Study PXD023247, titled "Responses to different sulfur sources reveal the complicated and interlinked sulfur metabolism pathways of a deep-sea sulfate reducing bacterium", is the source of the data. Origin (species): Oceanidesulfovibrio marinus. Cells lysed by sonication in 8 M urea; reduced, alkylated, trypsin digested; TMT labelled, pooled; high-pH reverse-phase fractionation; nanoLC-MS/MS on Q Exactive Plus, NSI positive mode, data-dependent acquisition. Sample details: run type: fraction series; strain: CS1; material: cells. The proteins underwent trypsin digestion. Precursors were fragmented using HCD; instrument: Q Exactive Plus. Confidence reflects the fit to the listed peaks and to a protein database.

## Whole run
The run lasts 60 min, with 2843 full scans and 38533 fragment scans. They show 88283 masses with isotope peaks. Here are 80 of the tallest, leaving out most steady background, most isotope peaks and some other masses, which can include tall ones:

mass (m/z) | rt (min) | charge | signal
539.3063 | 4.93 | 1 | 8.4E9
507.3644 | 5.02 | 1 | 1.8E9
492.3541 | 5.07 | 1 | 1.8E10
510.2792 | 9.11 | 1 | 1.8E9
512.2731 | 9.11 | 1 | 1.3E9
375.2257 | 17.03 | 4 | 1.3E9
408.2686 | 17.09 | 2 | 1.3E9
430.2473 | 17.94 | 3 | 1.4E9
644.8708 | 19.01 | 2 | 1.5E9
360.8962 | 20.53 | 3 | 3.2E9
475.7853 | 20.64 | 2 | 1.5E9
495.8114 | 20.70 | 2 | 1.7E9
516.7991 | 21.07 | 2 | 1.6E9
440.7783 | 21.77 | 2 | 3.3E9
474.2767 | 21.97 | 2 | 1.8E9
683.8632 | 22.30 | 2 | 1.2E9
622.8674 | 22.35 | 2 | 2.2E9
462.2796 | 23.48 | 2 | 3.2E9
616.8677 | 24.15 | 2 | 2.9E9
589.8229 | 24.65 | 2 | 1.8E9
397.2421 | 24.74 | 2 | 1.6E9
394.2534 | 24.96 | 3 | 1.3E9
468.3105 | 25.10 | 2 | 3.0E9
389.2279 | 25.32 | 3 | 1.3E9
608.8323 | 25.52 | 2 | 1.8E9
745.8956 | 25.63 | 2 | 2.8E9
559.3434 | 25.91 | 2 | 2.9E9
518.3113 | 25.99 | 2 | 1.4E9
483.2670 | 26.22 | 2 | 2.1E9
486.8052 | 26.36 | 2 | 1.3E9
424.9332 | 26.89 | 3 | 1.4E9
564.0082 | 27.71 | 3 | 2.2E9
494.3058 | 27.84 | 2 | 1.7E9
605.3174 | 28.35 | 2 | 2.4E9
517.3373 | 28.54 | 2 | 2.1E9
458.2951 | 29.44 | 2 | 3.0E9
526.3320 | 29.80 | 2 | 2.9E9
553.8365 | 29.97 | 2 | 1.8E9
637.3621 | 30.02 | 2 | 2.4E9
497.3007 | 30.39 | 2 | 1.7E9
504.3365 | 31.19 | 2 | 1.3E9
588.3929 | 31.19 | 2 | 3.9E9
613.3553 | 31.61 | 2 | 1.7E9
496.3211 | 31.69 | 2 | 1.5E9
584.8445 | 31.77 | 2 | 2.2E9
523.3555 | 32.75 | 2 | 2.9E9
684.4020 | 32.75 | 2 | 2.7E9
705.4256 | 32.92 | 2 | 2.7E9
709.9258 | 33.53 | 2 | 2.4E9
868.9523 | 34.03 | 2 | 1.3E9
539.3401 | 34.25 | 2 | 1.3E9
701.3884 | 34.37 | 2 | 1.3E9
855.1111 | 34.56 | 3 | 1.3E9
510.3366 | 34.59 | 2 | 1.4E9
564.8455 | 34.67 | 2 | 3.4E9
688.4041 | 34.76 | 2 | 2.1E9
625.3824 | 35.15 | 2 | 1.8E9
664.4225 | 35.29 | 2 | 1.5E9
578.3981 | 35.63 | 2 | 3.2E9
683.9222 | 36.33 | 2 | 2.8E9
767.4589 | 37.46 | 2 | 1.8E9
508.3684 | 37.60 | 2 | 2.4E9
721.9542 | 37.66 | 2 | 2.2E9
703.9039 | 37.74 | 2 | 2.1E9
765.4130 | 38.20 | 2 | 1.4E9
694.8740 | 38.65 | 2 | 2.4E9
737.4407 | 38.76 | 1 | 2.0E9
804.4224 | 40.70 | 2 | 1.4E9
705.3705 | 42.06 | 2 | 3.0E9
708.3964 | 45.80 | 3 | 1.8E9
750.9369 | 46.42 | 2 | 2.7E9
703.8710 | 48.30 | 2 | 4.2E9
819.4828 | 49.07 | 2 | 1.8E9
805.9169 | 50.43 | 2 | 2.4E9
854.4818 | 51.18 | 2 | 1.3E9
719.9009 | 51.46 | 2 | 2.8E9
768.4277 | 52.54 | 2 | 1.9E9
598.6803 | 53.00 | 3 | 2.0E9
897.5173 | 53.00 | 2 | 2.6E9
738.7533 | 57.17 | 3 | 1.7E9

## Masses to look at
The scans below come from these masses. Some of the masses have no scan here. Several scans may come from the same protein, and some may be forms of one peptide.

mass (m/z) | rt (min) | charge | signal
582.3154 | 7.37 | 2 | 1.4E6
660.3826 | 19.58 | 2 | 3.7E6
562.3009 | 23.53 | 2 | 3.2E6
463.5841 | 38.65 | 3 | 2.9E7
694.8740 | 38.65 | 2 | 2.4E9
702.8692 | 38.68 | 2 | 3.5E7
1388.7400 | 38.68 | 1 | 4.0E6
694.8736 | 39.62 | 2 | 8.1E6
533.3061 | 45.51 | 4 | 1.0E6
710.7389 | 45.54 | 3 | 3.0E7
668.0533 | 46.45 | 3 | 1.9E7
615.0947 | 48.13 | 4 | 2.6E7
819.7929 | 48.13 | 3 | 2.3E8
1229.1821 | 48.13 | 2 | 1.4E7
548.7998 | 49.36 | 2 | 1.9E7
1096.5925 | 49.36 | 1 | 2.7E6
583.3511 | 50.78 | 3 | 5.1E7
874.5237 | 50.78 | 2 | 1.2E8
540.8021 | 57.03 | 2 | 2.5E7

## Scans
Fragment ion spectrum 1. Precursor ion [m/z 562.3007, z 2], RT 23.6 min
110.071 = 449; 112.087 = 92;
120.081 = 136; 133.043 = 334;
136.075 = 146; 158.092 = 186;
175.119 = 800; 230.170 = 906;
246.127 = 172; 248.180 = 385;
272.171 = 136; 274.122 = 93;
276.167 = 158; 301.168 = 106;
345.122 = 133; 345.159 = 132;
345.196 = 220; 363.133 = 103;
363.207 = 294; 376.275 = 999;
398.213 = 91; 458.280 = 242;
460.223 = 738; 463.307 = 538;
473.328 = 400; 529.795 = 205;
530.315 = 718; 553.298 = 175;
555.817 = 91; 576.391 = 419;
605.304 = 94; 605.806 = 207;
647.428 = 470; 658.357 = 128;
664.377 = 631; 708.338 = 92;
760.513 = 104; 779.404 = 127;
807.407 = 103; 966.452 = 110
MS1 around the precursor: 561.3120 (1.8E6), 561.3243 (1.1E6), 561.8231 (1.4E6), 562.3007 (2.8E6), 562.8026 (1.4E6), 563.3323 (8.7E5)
Call: [TMT6plex]-DDFTVAAR (prob. 0.99)
Protein: Amino acid ABC transporter substrate-binding protein (DQK91_17565, A0A6P1ZCS0)
What each peak is:
cleaved tag 230.170
y1+ 175.119
b2+ 460.223
y6+ 664.377
b1+ 345.196
y1-NH3+ 158.092
precursor-H2O++ 553.298
immonium F 120.081
y7+ 779.404
b5+ 807.407
b4+ 708.338
immonium R-NH3 112.087

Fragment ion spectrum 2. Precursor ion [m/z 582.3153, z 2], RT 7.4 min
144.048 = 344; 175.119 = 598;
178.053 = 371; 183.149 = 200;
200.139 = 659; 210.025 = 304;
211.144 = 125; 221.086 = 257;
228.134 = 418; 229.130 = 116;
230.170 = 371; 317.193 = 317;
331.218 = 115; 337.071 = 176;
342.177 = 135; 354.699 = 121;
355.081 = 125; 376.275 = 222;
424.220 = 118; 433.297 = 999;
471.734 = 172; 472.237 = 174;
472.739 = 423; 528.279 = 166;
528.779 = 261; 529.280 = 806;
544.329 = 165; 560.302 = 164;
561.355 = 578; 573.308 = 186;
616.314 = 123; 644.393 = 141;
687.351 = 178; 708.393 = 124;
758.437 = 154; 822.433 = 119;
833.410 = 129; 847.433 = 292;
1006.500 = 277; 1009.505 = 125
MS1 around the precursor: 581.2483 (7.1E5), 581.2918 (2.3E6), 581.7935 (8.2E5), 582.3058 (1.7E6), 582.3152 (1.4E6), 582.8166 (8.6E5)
Call: [TMT6plex]-TGSTAAEAAR (prob. 0.60)
Protein: Amino acid ABC transporter substrate-binding protein (DQK91_17565, A0A6P1ZCS0), if the peptide is right
What each peak is:
y1+ 175.119
cleaved tag 230.170
y3+ 317.193
b7+ 847.433
precursor-H2O++ 573.308
y9+ 833.410
y2-NH3+ 229.130
b1+ 331.218

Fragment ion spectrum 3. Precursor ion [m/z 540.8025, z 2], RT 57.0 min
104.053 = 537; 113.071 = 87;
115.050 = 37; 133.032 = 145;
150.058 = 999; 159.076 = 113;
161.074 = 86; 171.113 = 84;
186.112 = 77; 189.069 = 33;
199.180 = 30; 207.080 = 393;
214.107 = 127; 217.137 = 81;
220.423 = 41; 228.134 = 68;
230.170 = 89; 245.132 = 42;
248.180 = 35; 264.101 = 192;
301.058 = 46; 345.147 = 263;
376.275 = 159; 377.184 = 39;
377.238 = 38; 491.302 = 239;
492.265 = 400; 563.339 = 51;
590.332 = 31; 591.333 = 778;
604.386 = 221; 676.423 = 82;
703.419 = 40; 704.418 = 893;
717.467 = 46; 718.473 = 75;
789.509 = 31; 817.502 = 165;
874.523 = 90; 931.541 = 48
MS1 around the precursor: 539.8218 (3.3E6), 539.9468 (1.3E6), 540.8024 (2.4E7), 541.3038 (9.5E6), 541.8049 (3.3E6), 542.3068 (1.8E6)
Call: [TMT6plex]-FDVIIGGM (prob. 0.99)
Protein: Amino acid ABC transporter substrate-binding protein (DQK91_17565, A0A6P1ZCS0)
What each peak is:
y1+ 150.058
b4+ 704.418
b3+ 591.333
immonium M 104.053
b2+ 492.265
y2+ 207.080
y3+ 264.101
b5+ 817.502
b6+ 874.523
cleaved tag 230.170
int. IG 171.113
a4+ 676.423
int. IGG 228.134
a3+ 563.339
b7+ 931.541
y4+ 377.184
b1+ 377.238
int. GG 115.050
y2-H2O+ 189.069
a5+ 789.509

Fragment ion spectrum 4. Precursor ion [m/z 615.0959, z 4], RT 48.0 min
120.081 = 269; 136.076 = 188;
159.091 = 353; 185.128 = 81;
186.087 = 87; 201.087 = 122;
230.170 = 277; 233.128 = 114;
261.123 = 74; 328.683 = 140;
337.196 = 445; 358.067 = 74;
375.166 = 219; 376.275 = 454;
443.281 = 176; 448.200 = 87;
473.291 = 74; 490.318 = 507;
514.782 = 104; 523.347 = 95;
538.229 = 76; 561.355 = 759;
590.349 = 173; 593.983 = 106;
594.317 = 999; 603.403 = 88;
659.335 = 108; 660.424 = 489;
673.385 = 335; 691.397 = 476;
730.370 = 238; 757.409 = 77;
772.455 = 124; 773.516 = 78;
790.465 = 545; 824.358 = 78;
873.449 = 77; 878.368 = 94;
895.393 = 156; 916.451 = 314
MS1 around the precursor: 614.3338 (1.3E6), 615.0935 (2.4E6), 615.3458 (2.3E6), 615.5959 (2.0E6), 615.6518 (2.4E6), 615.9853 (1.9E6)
Call: [TMT6plex]-VNFTVPYNYTGQAIVANK[TMT6plex] (prob. 0.99)
Protein: Amino acid ABC transporter substrate-binding protein (DQK91_17565, A0A6P1ZCS0)
What each peak is:
y3+ 561.355
b5+ 790.465
y2+ 490.318
y4+ 660.424
b4+ 691.397
y1+ 376.275
b4-H2O+ 673.385
cleaved tag 230.170
immonium F 120.081
int. PYN 375.166
immonium Y 136.076
b2+ 443.281
b3+ 590.349
b5-H2O+ 772.455
int. PY-CO 233.128
int. GQ 186.087
int. AI 185.128
int. PYNY 538.229
y2-NH3+ 473.291
int. PY 261.123

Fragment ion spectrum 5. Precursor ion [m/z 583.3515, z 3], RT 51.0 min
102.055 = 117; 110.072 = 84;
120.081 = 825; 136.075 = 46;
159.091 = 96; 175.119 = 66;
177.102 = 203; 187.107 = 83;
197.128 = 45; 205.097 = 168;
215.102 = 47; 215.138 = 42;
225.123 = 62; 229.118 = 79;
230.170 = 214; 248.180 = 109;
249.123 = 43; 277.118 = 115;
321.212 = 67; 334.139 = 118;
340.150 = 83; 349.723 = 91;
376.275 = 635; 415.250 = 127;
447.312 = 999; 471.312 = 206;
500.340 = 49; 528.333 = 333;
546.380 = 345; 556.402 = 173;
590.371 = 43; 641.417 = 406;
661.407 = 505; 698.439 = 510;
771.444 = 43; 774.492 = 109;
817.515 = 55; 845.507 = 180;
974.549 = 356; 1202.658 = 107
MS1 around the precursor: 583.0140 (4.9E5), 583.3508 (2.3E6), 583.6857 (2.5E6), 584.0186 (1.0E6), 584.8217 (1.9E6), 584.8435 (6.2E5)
Call: [TMT6plex]-GQLIGFEIDVAK[TMT6plex] (prob. 0.99)
Protein: Amino acid ABC transporter substrate-binding protein (DQK91_17565, A0A6P1ZCS0)
What each peak is:
y2+ 447.312
immonium F 120.081
y1+ 376.275
b5+ 698.439
y4+ 661.407
b4+ 641.417
b7+ 974.549
y3+ 546.380
b3+ 528.333
cleaved tag 230.170
int. GF-CO 177.102
b6+ 845.507
int. GF 205.097
b2+ 415.250
int. GFE 334.139
immonium E 102.055
int. FE 277.118
y5+ 774.492
b9+ 1202.658
int. DV-CO 187.107
int. ID 229.118
a6+ 817.515
a3+ 500.340
int. DV 215.102
int. FE-CO 249.123

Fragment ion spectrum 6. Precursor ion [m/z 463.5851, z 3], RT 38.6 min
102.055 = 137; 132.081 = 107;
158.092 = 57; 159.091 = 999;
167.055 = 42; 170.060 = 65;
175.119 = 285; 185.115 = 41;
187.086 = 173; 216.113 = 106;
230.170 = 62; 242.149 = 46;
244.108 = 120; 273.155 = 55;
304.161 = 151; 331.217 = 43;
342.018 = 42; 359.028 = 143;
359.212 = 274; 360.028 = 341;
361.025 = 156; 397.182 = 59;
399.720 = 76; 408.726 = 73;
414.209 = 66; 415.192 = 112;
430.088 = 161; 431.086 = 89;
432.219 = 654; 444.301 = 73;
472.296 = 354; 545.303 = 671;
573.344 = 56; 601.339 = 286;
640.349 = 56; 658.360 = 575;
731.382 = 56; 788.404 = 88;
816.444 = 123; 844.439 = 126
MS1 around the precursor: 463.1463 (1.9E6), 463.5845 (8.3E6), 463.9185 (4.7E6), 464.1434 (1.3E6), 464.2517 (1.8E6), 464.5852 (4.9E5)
Call: [TMT6plex]-ELEGWLQER (prob. 0.99)
Protein: Amino acid ABC transporter substrate-binding protein (DQK91_17565, A0A6P1ZCS0)
What each peak is:
immonium W 159.091
y4+ 545.303
y3+ 432.219
b4+ 658.360
b2+ 472.296
b3+ 601.339
y1+ 175.119
b1+ 359.212
y2+ 304.161
immonium E 102.055
b5+ 844.439
a5+ 816.444
int. GW 244.108
y3-NH3+ 415.192
int. GW-CO 216.113
y6+ 788.404
a2+ 444.301
y3-H2O+ 414.209
cleaved tag 230.170
y1-NH3+ 158.092
y5+ 731.382
b4-H2O+ 640.349
a3+ 573.344
y4++ 273.155
int. LQ 242.149
a1+ 331.217

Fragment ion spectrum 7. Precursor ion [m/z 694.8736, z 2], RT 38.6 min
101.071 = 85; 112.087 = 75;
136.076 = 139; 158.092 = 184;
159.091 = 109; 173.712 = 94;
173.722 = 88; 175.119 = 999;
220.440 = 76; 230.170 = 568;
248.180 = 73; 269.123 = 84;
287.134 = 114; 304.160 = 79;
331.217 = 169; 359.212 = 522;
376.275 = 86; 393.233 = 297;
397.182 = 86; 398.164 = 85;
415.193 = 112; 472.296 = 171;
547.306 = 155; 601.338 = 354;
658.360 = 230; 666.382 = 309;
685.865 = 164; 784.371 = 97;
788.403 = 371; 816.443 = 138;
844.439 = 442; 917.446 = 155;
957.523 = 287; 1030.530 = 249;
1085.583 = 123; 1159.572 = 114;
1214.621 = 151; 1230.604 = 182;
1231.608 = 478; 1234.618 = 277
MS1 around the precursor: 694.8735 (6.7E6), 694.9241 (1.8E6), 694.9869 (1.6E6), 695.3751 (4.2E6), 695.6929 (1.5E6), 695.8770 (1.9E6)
Same neutral mass as scan 6, at another charge and at about the same time. The peaks in common include scan 6's b1+, b2+, b3+, b4+, b5+, y1+, y2+ and y6+.
Call: [TMT6plex]-ELEGWLQER (prob. 0.99)
Protein: Amino acid ABC transporter substrate-binding protein (DQK91_17565, A0A6P1ZCS0)
What each peak is:
y1+ 175.119
cleaved tag 230.170
b1+ 359.212
b5+ 844.439
y6+ 788.403
b3+ 601.338
b6+ 957.523
y8+ 1030.530
b4+ 658.360
y1-NH3+ 158.092
b2+ 472.296
a1+ 331.217
precursor-H2O++ 685.865
y7+ 917.446
b8+ 1214.621
a5+ 816.443
b7+ 1085.583
y2-NH3+ 287.134
y3-NH3+ 415.193
immonium W 159.091
immonium Q 101.071
y2+ 304.160
immonium R-NH3 112.087

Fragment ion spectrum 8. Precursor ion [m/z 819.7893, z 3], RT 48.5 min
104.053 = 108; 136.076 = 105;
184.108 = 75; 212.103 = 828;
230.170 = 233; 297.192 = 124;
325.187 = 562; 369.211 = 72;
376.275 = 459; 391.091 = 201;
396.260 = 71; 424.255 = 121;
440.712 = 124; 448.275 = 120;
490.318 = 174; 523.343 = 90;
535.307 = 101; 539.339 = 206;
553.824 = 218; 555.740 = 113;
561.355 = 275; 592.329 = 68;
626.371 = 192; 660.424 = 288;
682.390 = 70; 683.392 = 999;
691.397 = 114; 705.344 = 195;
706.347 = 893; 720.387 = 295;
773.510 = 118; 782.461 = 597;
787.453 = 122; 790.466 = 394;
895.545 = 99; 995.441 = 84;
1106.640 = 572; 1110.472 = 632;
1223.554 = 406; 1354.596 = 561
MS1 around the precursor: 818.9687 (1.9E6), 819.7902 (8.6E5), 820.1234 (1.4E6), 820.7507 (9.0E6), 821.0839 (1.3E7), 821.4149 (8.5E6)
The same neutral mass as scan 4, in a different charge state and at about the same time. Recurring here: that scan's b4+, b5+, y1+, y2+, y3+ and y4+.
Call: [TMT6plex]-VNFTVPYNYTGQAIVANK[TMT6plex] (prob. 0.90)
Protein: Amino acid ABC transporter substrate-binding protein (DQK91_17565, A0A6P1ZCS0)
What each peak is:
y1+ 376.275
b5+ 790.466
y4+ 660.424
y3+ 561.355
cleaved tag 230.170
y2+ 490.318
y5+ 773.510
b4+ 691.397
immonium Y 136.076
Probably mixed in: [TMT6plex]-AFSGQC[Carbamidomethyl]DDLMPNIVGSYK[TMT6plex]/3 at m/z 820.75, with b2+ 448.275, b3+ 535.307, y2+ 539.339, b4+ 592.329, y3+ 626.371, y4+ 683.392, b5+ 720.387, y5+ 782.461, y6+ 895.545, b7+ 995.441, y8+ 1106.640, b8+ 1110.472, b9+ 1223.554, b10+ 1354.596

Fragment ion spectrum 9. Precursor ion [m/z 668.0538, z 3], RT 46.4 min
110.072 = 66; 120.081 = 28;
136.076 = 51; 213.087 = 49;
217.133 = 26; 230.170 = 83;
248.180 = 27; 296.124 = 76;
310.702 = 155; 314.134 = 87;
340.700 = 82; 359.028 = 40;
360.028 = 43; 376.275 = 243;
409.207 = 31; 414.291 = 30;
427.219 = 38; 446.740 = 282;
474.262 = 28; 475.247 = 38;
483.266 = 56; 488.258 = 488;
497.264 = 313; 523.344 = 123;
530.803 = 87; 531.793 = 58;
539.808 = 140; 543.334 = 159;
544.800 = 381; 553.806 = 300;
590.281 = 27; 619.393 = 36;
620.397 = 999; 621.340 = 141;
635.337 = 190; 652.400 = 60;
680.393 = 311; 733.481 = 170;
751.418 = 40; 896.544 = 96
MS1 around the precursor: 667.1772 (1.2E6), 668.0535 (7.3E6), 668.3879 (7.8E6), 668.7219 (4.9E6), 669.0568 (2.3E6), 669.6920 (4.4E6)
Call: [TMT6plex]-AIEHPDTLYLPFK[TMT6plex] (prob. 0.99)
Protein: Amino acid ABC transporter substrate-binding protein (DQK91_17565, A0A6P1ZCS0)
What each peak is:
y3+ 620.397
b7-H2O++ 488.258
b8-H2O++ 544.800
b7++ 497.264
b4+ 680.393
b8++ 553.806
b6++ 446.740
y1+ 376.275
b9++ 635.337
y4+ 733.481
b3+ 543.334
y3++ 310.702
y2+ 523.344
y5+ 896.544
int. PDT 314.134
cleaved tag 230.170
b4++ 340.700
int. PDT-H2O 296.124
immonium H 110.072
a4+ 652.400
immonium Y 136.076
int. PD 213.087
int. PDTL 427.219
b2+ 414.291
immonium F 120.081
int. PDTLY 590.281

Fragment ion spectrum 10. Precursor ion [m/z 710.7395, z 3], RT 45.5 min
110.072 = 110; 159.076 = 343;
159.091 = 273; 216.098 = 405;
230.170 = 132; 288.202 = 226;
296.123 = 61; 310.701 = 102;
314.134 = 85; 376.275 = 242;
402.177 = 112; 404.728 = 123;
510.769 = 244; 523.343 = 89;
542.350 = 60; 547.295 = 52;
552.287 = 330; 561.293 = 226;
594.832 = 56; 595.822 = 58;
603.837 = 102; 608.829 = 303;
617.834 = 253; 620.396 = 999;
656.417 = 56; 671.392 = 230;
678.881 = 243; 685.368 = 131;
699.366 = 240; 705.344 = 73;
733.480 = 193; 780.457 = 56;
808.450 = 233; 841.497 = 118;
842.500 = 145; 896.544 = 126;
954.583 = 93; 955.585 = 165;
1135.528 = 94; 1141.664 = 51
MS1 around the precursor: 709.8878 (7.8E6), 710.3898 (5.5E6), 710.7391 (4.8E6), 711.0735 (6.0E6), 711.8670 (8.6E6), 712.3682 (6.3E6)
Against scan 9, the neutral mass is about 128.06 Da heavier. Shared peaks include that scan's y1+, y2+, y3+, y3++, y4+ and y5+. Shifted by that mass, divided by the ion's charge: scan 9's b2+ to 542.350 (b3+ here), b3+ to 671.392 (b4+ here), b4+ to 808.450 (b5+ here), b4++ to 404.728 (b5++ here), b6++ to 510.769 (b7++ here).
Call: [TMT6plex]-QAIEHPDTLYLPFK[TMT6plex] (prob. 0.99)
Protein: Amino acid ABC transporter substrate-binding protein (DQK91_17565, A0A6P1ZCS0)
What each peak is:
y3+ 620.396
b8-H2O++ 552.287
b9-H2O++ 608.829
b9++ 617.834
b7++ 510.769
y1+ 376.275
b10++ 699.366
b5+ 808.450
b4+ 671.392
b8++ 561.293
y4+ 733.480
cleaved tag 230.170
y5+ 896.544
b5++ 404.728
immonium H 110.072
y3++ 310.701
y2+ 523.343
int. PDT 314.134
int. PDT-H2O 296.123
b3+ 542.350
a5+ 780.457

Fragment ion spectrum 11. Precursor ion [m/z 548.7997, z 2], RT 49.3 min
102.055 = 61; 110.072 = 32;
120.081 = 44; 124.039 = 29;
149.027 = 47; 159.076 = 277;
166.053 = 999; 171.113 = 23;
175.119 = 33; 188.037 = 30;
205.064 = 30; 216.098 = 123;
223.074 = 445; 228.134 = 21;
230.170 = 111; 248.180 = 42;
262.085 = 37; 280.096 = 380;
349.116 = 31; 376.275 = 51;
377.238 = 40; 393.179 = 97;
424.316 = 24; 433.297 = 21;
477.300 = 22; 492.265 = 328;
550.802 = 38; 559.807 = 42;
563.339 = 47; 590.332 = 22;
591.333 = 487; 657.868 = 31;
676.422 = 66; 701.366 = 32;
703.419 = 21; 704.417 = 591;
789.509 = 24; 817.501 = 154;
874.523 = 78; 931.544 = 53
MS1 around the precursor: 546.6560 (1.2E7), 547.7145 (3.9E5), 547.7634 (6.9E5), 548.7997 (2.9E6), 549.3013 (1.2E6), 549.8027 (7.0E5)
Compared with scan 3, this peptide measures about 15.99 Da heavier. The peaks in common include that scan's b1+, b2+, b3+, b4+, b5+, b6+ and b7+. Shifted by that mass: scan 3's y1+ to 166.053, y2+ to 223.074, y3+ to 280.096, y4+ to 393.179.
Call: [TMT6plex]-FDVIIGGM[Oxidation] (prob. 0.99)
Protein: Amino acid ABC transporter substrate-binding protein (DQK91_17565, A0A6P1ZCS0)
What each peak is:
y1+ 166.053
b4+ 704.417
b3+ 591.333
y2+ 223.074
y3+ 280.096
b2+ 492.265
y2-CH4SO+ 159.076
b5+ 817.501
y3-CH4SO+ 216.098
cleaved tag 230.170
y4+ 393.179
b6+ 874.523
a4+ 676.422
y1-CH4SO+ 102.055
b7+ 931.544
a3+ 563.339
immonium F 120.081
b1+ 377.238
y3-H2O+ 262.085
y2-H2O+ 205.064
a5+ 789.509
int. IG 171.113
int. IGG 228.134

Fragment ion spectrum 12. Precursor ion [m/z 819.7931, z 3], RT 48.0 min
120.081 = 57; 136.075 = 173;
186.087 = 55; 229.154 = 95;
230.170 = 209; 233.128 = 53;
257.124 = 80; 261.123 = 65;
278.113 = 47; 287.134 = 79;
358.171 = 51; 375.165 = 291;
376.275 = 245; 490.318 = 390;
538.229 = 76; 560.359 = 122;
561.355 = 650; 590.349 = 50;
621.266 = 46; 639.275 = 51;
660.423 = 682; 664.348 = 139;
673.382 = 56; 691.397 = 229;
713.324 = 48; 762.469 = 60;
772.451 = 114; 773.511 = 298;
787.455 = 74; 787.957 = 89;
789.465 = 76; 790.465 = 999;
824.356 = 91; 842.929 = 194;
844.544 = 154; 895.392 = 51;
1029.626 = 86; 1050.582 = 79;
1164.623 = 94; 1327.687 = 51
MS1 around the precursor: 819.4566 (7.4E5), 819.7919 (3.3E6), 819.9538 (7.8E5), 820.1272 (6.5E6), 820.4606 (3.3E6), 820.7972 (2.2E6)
The same neutral mass as scan 4, at another charge and at about the same time. Shared peaks include scan 4's b3+, b4+, b5+, y1+, y2+, y3+ and y4+.
Call: [TMT6plex]-VNFTVPYNYTGQAIVANK[TMT6plex] (prob. 0.99)
Protein: Amino acid ABC transporter substrate-binding protein (DQK91_17565, A0A6P1ZCS0)
What each peak is:
b5+ 790.465
y4+ 660.423
y3+ 561.355
y2+ 490.318
y5+ 773.511
int. PYN 375.165
y1+ 376.275
b4+ 691.397
cleaved tag 230.170
immonium Y 136.075
y6+ 844.544
b5-H2O+ 772.451
b8+ 1164.623
y8+ 1029.626
int. GQA 257.124
int. TGQ 287.134
b7+ 1050.582
int. PYNY 538.229
int. PY 261.123
a5+ 762.469
immonium F 120.081
b4-H2O+ 673.382
int. GQ 186.087
int. PY-CO 233.128
int. TGQA 358.171
int. PYNYT 639.275
b9+ 1327.687
b3+ 590.349
int. YN 278.113

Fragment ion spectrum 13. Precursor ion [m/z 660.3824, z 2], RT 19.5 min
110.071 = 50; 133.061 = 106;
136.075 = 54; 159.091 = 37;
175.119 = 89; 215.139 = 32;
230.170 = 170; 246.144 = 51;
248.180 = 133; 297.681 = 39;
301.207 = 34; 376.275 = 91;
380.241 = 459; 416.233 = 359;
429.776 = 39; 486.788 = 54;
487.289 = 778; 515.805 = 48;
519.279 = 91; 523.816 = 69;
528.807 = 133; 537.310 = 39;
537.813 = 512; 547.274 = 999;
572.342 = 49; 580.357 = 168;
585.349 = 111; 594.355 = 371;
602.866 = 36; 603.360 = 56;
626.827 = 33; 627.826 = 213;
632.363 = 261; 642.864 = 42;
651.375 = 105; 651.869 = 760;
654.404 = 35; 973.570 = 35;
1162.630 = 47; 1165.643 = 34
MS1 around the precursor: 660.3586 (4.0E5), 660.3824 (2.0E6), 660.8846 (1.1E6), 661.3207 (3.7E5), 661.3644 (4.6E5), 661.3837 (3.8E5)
Call: [TMT6plex]-K[TMT6plex]GDVDTLN (prob. 0.90)
Protein: Amino acid ABC transporter substrate-binding protein (DQK91_17565, A0A6P1ZCS0)
What each peak is:
b5++ 487.289
precursor-NH3++ 651.869
b6++ 537.813
b7++ 594.355
cleaved tag 230.170
b6-H2O++ 528.807
b7-H2O++ 585.349
y1+ 133.061
precursor-H2O++ 651.375
y2+ 246.144
b4++ 429.776
b5+ 973.570
int. TL 215.139

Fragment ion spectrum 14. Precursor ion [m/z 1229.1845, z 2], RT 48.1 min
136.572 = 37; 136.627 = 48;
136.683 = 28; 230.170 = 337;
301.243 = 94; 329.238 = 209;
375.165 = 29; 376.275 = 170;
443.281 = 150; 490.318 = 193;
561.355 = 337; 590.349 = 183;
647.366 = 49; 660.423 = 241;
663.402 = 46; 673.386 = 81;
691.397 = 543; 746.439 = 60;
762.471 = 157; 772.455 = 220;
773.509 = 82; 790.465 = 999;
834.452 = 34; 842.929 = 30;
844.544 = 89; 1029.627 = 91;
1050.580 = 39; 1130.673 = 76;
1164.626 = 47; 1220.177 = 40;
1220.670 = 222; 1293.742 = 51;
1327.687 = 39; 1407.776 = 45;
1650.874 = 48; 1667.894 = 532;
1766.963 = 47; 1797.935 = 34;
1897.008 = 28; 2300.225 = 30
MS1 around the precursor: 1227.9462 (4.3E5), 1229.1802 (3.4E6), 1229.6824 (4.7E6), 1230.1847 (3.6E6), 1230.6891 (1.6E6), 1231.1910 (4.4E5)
Same neutral mass as scan 4, in a different charge state and at about the same time. Shared peaks include scan 4's b2+, b3+, b4+, b5+, y1+, y2+, y3+ and y4+.
Call: [TMT6plex]-VNFTVPYNYTGQAIVANK[TMT6plex] (prob. 0.99)
Protein: Amino acid ABC transporter substrate-binding protein (DQK91_17565, A0A6P1ZCS0)
What each peak is:
b5+ 790.465
b4+ 691.397
y13+ 1667.894
y3+ 561.355
cleaved tag 230.170
y4+ 660.423
precursor-NH3++ 1220.670
b5-H2O+ 772.455
b1+ 329.238
y2+ 490.318
b3+ 590.349
y1+ 376.275
a5+ 762.471
b2+ 443.281
a1+ 301.243
y8+ 1029.627
y6+ 844.544
y5+ 773.509
b4-H2O+ 673.386
y9+ 1130.673
y10+ 1293.742
y10++ 647.366
y13-NH3+ 1650.874
b8+ 1164.626
y14+ 1766.963
a4+ 663.402
y11+ 1407.776
precursor-H2O++ 1220.177
b7+ 1050.580
b9+ 1327.687
y13++ 834.452
b14+ 1797.935
int. PYN 375.165
b15+ 1897.008

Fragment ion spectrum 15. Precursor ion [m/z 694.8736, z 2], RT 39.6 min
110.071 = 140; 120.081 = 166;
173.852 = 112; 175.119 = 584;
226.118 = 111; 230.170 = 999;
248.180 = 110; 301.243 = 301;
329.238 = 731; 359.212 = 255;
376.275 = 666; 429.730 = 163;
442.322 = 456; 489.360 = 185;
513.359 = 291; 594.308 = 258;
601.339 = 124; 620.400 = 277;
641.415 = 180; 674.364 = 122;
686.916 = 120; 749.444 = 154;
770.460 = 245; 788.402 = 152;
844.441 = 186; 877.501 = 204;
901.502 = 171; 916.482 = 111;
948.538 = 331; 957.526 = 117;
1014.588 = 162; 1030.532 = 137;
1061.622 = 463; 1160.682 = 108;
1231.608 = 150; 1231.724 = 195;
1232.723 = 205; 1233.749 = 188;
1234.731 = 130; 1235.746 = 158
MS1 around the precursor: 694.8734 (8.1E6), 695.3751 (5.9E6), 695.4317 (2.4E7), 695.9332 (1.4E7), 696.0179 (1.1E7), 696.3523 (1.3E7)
Same precursor as scan 7. The peaks in common include scan 7's b1+, b3+, b5+, b6+, y1+, y6+ and y8+.
Call: [TMT6plex]-ELEGWLQER (prob. 0.99)
Protein: Amino acid ABC transporter substrate-binding protein (DQK91_17565, A0A6P1ZCS0)
What each peak is:
cleaved tag 230.170
y1+ 175.119
b1+ 359.212
b5+ 844.441
y6+ 788.402
y8+ 1030.532
b3+ 601.339
b6+ 957.526

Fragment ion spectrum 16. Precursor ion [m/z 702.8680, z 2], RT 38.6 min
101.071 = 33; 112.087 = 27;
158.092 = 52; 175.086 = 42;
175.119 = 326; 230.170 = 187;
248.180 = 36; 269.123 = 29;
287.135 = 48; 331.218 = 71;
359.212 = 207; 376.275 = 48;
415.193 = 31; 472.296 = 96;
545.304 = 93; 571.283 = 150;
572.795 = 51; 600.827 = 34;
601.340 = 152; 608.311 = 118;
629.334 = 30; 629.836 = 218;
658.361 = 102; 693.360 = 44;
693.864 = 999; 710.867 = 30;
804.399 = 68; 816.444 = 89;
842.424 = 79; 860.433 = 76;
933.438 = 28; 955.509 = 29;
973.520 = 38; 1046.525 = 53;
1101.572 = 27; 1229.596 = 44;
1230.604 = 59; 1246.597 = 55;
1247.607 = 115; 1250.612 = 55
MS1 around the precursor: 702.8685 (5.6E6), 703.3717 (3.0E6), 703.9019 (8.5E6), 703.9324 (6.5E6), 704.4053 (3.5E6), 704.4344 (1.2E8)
Relative to scan 6, the neutral mass is about 15.99 Da heavier. The peaks in common include that scan's b1+, b2+, b3+, b4+, y1+ and y4+. Moved by the same mass: scan 6's b5+ to 860.433, y6+ to 804.399.
Call: [TMT6plex]-ELEGW[Oxidation]LQER (prob. 0.90)
Protein: Amino acid ABC transporter substrate-binding protein (DQK91_17565, A0A6P1ZCS0)
What each peak is:
precursor-H2O++ 693.864
y1+ 175.119
b1+ 359.212
cleaved tag 230.170
b3+ 601.340
b4+ 658.361
b2+ 472.296
y4+ 545.304
b5-H2O+ 842.424
b5+ 860.433
a1+ 331.218
y6+ 804.399
y8+ 1046.525
y1-NH3+ 158.092
y2-NH3+ 287.135
b6+ 973.520
immonium Q 101.071
y3-NH3+ 415.193
b6-H2O+ 955.509
y7+ 933.438
immonium R-NH3 112.087
b7+ 1101.572

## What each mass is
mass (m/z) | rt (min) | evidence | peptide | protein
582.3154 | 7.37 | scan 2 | [TMT6plex]-TGSTAAEAAR (uncertain) | Amino acid ABC transporter substrate-binding protein (A0A6P1ZCS0), if the peptide is right
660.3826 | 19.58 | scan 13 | [TMT6plex]-K[TMT6plex]GDVDTLN | Amino acid ABC transporter substrate-binding protein (A0A6P1ZCS0)
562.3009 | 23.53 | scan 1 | [TMT6plex]-DDFTVAAR | Amino acid ABC transporter substrate-binding protein (A0A6P1ZCS0)
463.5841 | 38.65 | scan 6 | [TMT6plex]-ELEGWLQER | Amino acid ABC transporter substrate-binding protein (A0A6P1ZCS0)
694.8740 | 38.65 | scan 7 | [TMT6plex]-ELEGWLQER | Amino acid ABC transporter substrate-binding protein (A0A6P1ZCS0)
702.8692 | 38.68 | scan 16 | [TMT6plex]-ELEGW[Oxidation]LQER | Amino acid ABC transporter substrate-binding protein (A0A6P1ZCS0)
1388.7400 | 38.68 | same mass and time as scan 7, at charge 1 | [TMT6plex]-ELEGWLQER | Amino acid ABC transporter substrate-binding protein (A0A6P1ZCS0)
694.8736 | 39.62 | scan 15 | [TMT6plex]-ELEGWLQER | Amino acid ABC transporter substrate-binding protein (A0A6P1ZCS0)
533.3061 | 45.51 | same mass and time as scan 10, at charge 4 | [TMT6plex]-QAIEHPDTLYLPFK[TMT6plex] | Amino acid ABC transporter substrate-binding protein (A0A6P1ZCS0)
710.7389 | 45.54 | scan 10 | [TMT6plex]-QAIEHPDTLYLPFK[TMT6plex] | Amino acid ABC transporter substrate-binding protein (A0A6P1ZCS0)
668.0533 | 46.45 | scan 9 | [TMT6plex]-AIEHPDTLYLPFK[TMT6plex] | Amino acid ABC transporter substrate-binding protein (A0A6P1ZCS0)
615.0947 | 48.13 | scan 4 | [TMT6plex]-VNFTVPYNYTGQAIVANK[TMT6plex] | Amino acid ABC transporter substrate-binding protein (A0A6P1ZCS0)
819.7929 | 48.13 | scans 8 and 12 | [TMT6plex]-VNFTVPYNYTGQAIVANK[TMT6plex] | Amino acid ABC transporter substrate-binding protein (A0A6P1ZCS0)
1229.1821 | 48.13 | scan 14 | [TMT6plex]-VNFTVPYNYTGQAIVANK[TMT6plex] | Amino acid ABC transporter substrate-binding protein (A0A6P1ZCS0)
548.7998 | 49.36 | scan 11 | [TMT6plex]-FDVIIGGM[Oxidation] | Amino acid ABC transporter substrate-binding protein (A0A6P1ZCS0)
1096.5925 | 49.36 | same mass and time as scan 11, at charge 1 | [TMT6plex]-FDVIIGGM[Oxidation] | Amino acid ABC transporter substrate-binding protein (A0A6P1ZCS0)
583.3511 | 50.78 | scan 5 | [TMT6plex]-GQLIGFEIDVAK[TMT6plex] | Amino acid ABC transporter substrate-binding protein (A0A6P1ZCS0)
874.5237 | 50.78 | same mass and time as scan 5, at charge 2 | [TMT6plex]-GQLIGFEIDVAK[TMT6plex] | Amino acid ABC transporter substrate-binding protein (A0A6P1ZCS0)
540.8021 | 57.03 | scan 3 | [TMT6plex]-FDVIIGGM | Amino acid ABC transporter substrate-binding protein (A0A6P1ZCS0)

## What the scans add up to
- Scans 1, 3, 4, 5, 6, 7, 8, 9, 10, 11, 12, 13, 14, 15 and 16: 8 peptides of Amino acid ABC transporter substrate-binding protein (DQK91_17565, A0A6P1ZCS0). These scans cover residues 65-76, 105-112, 122-139, 154-161, 210-223, 237-244 and 254-262 of its 277 residues. Scan 2 may belong here too.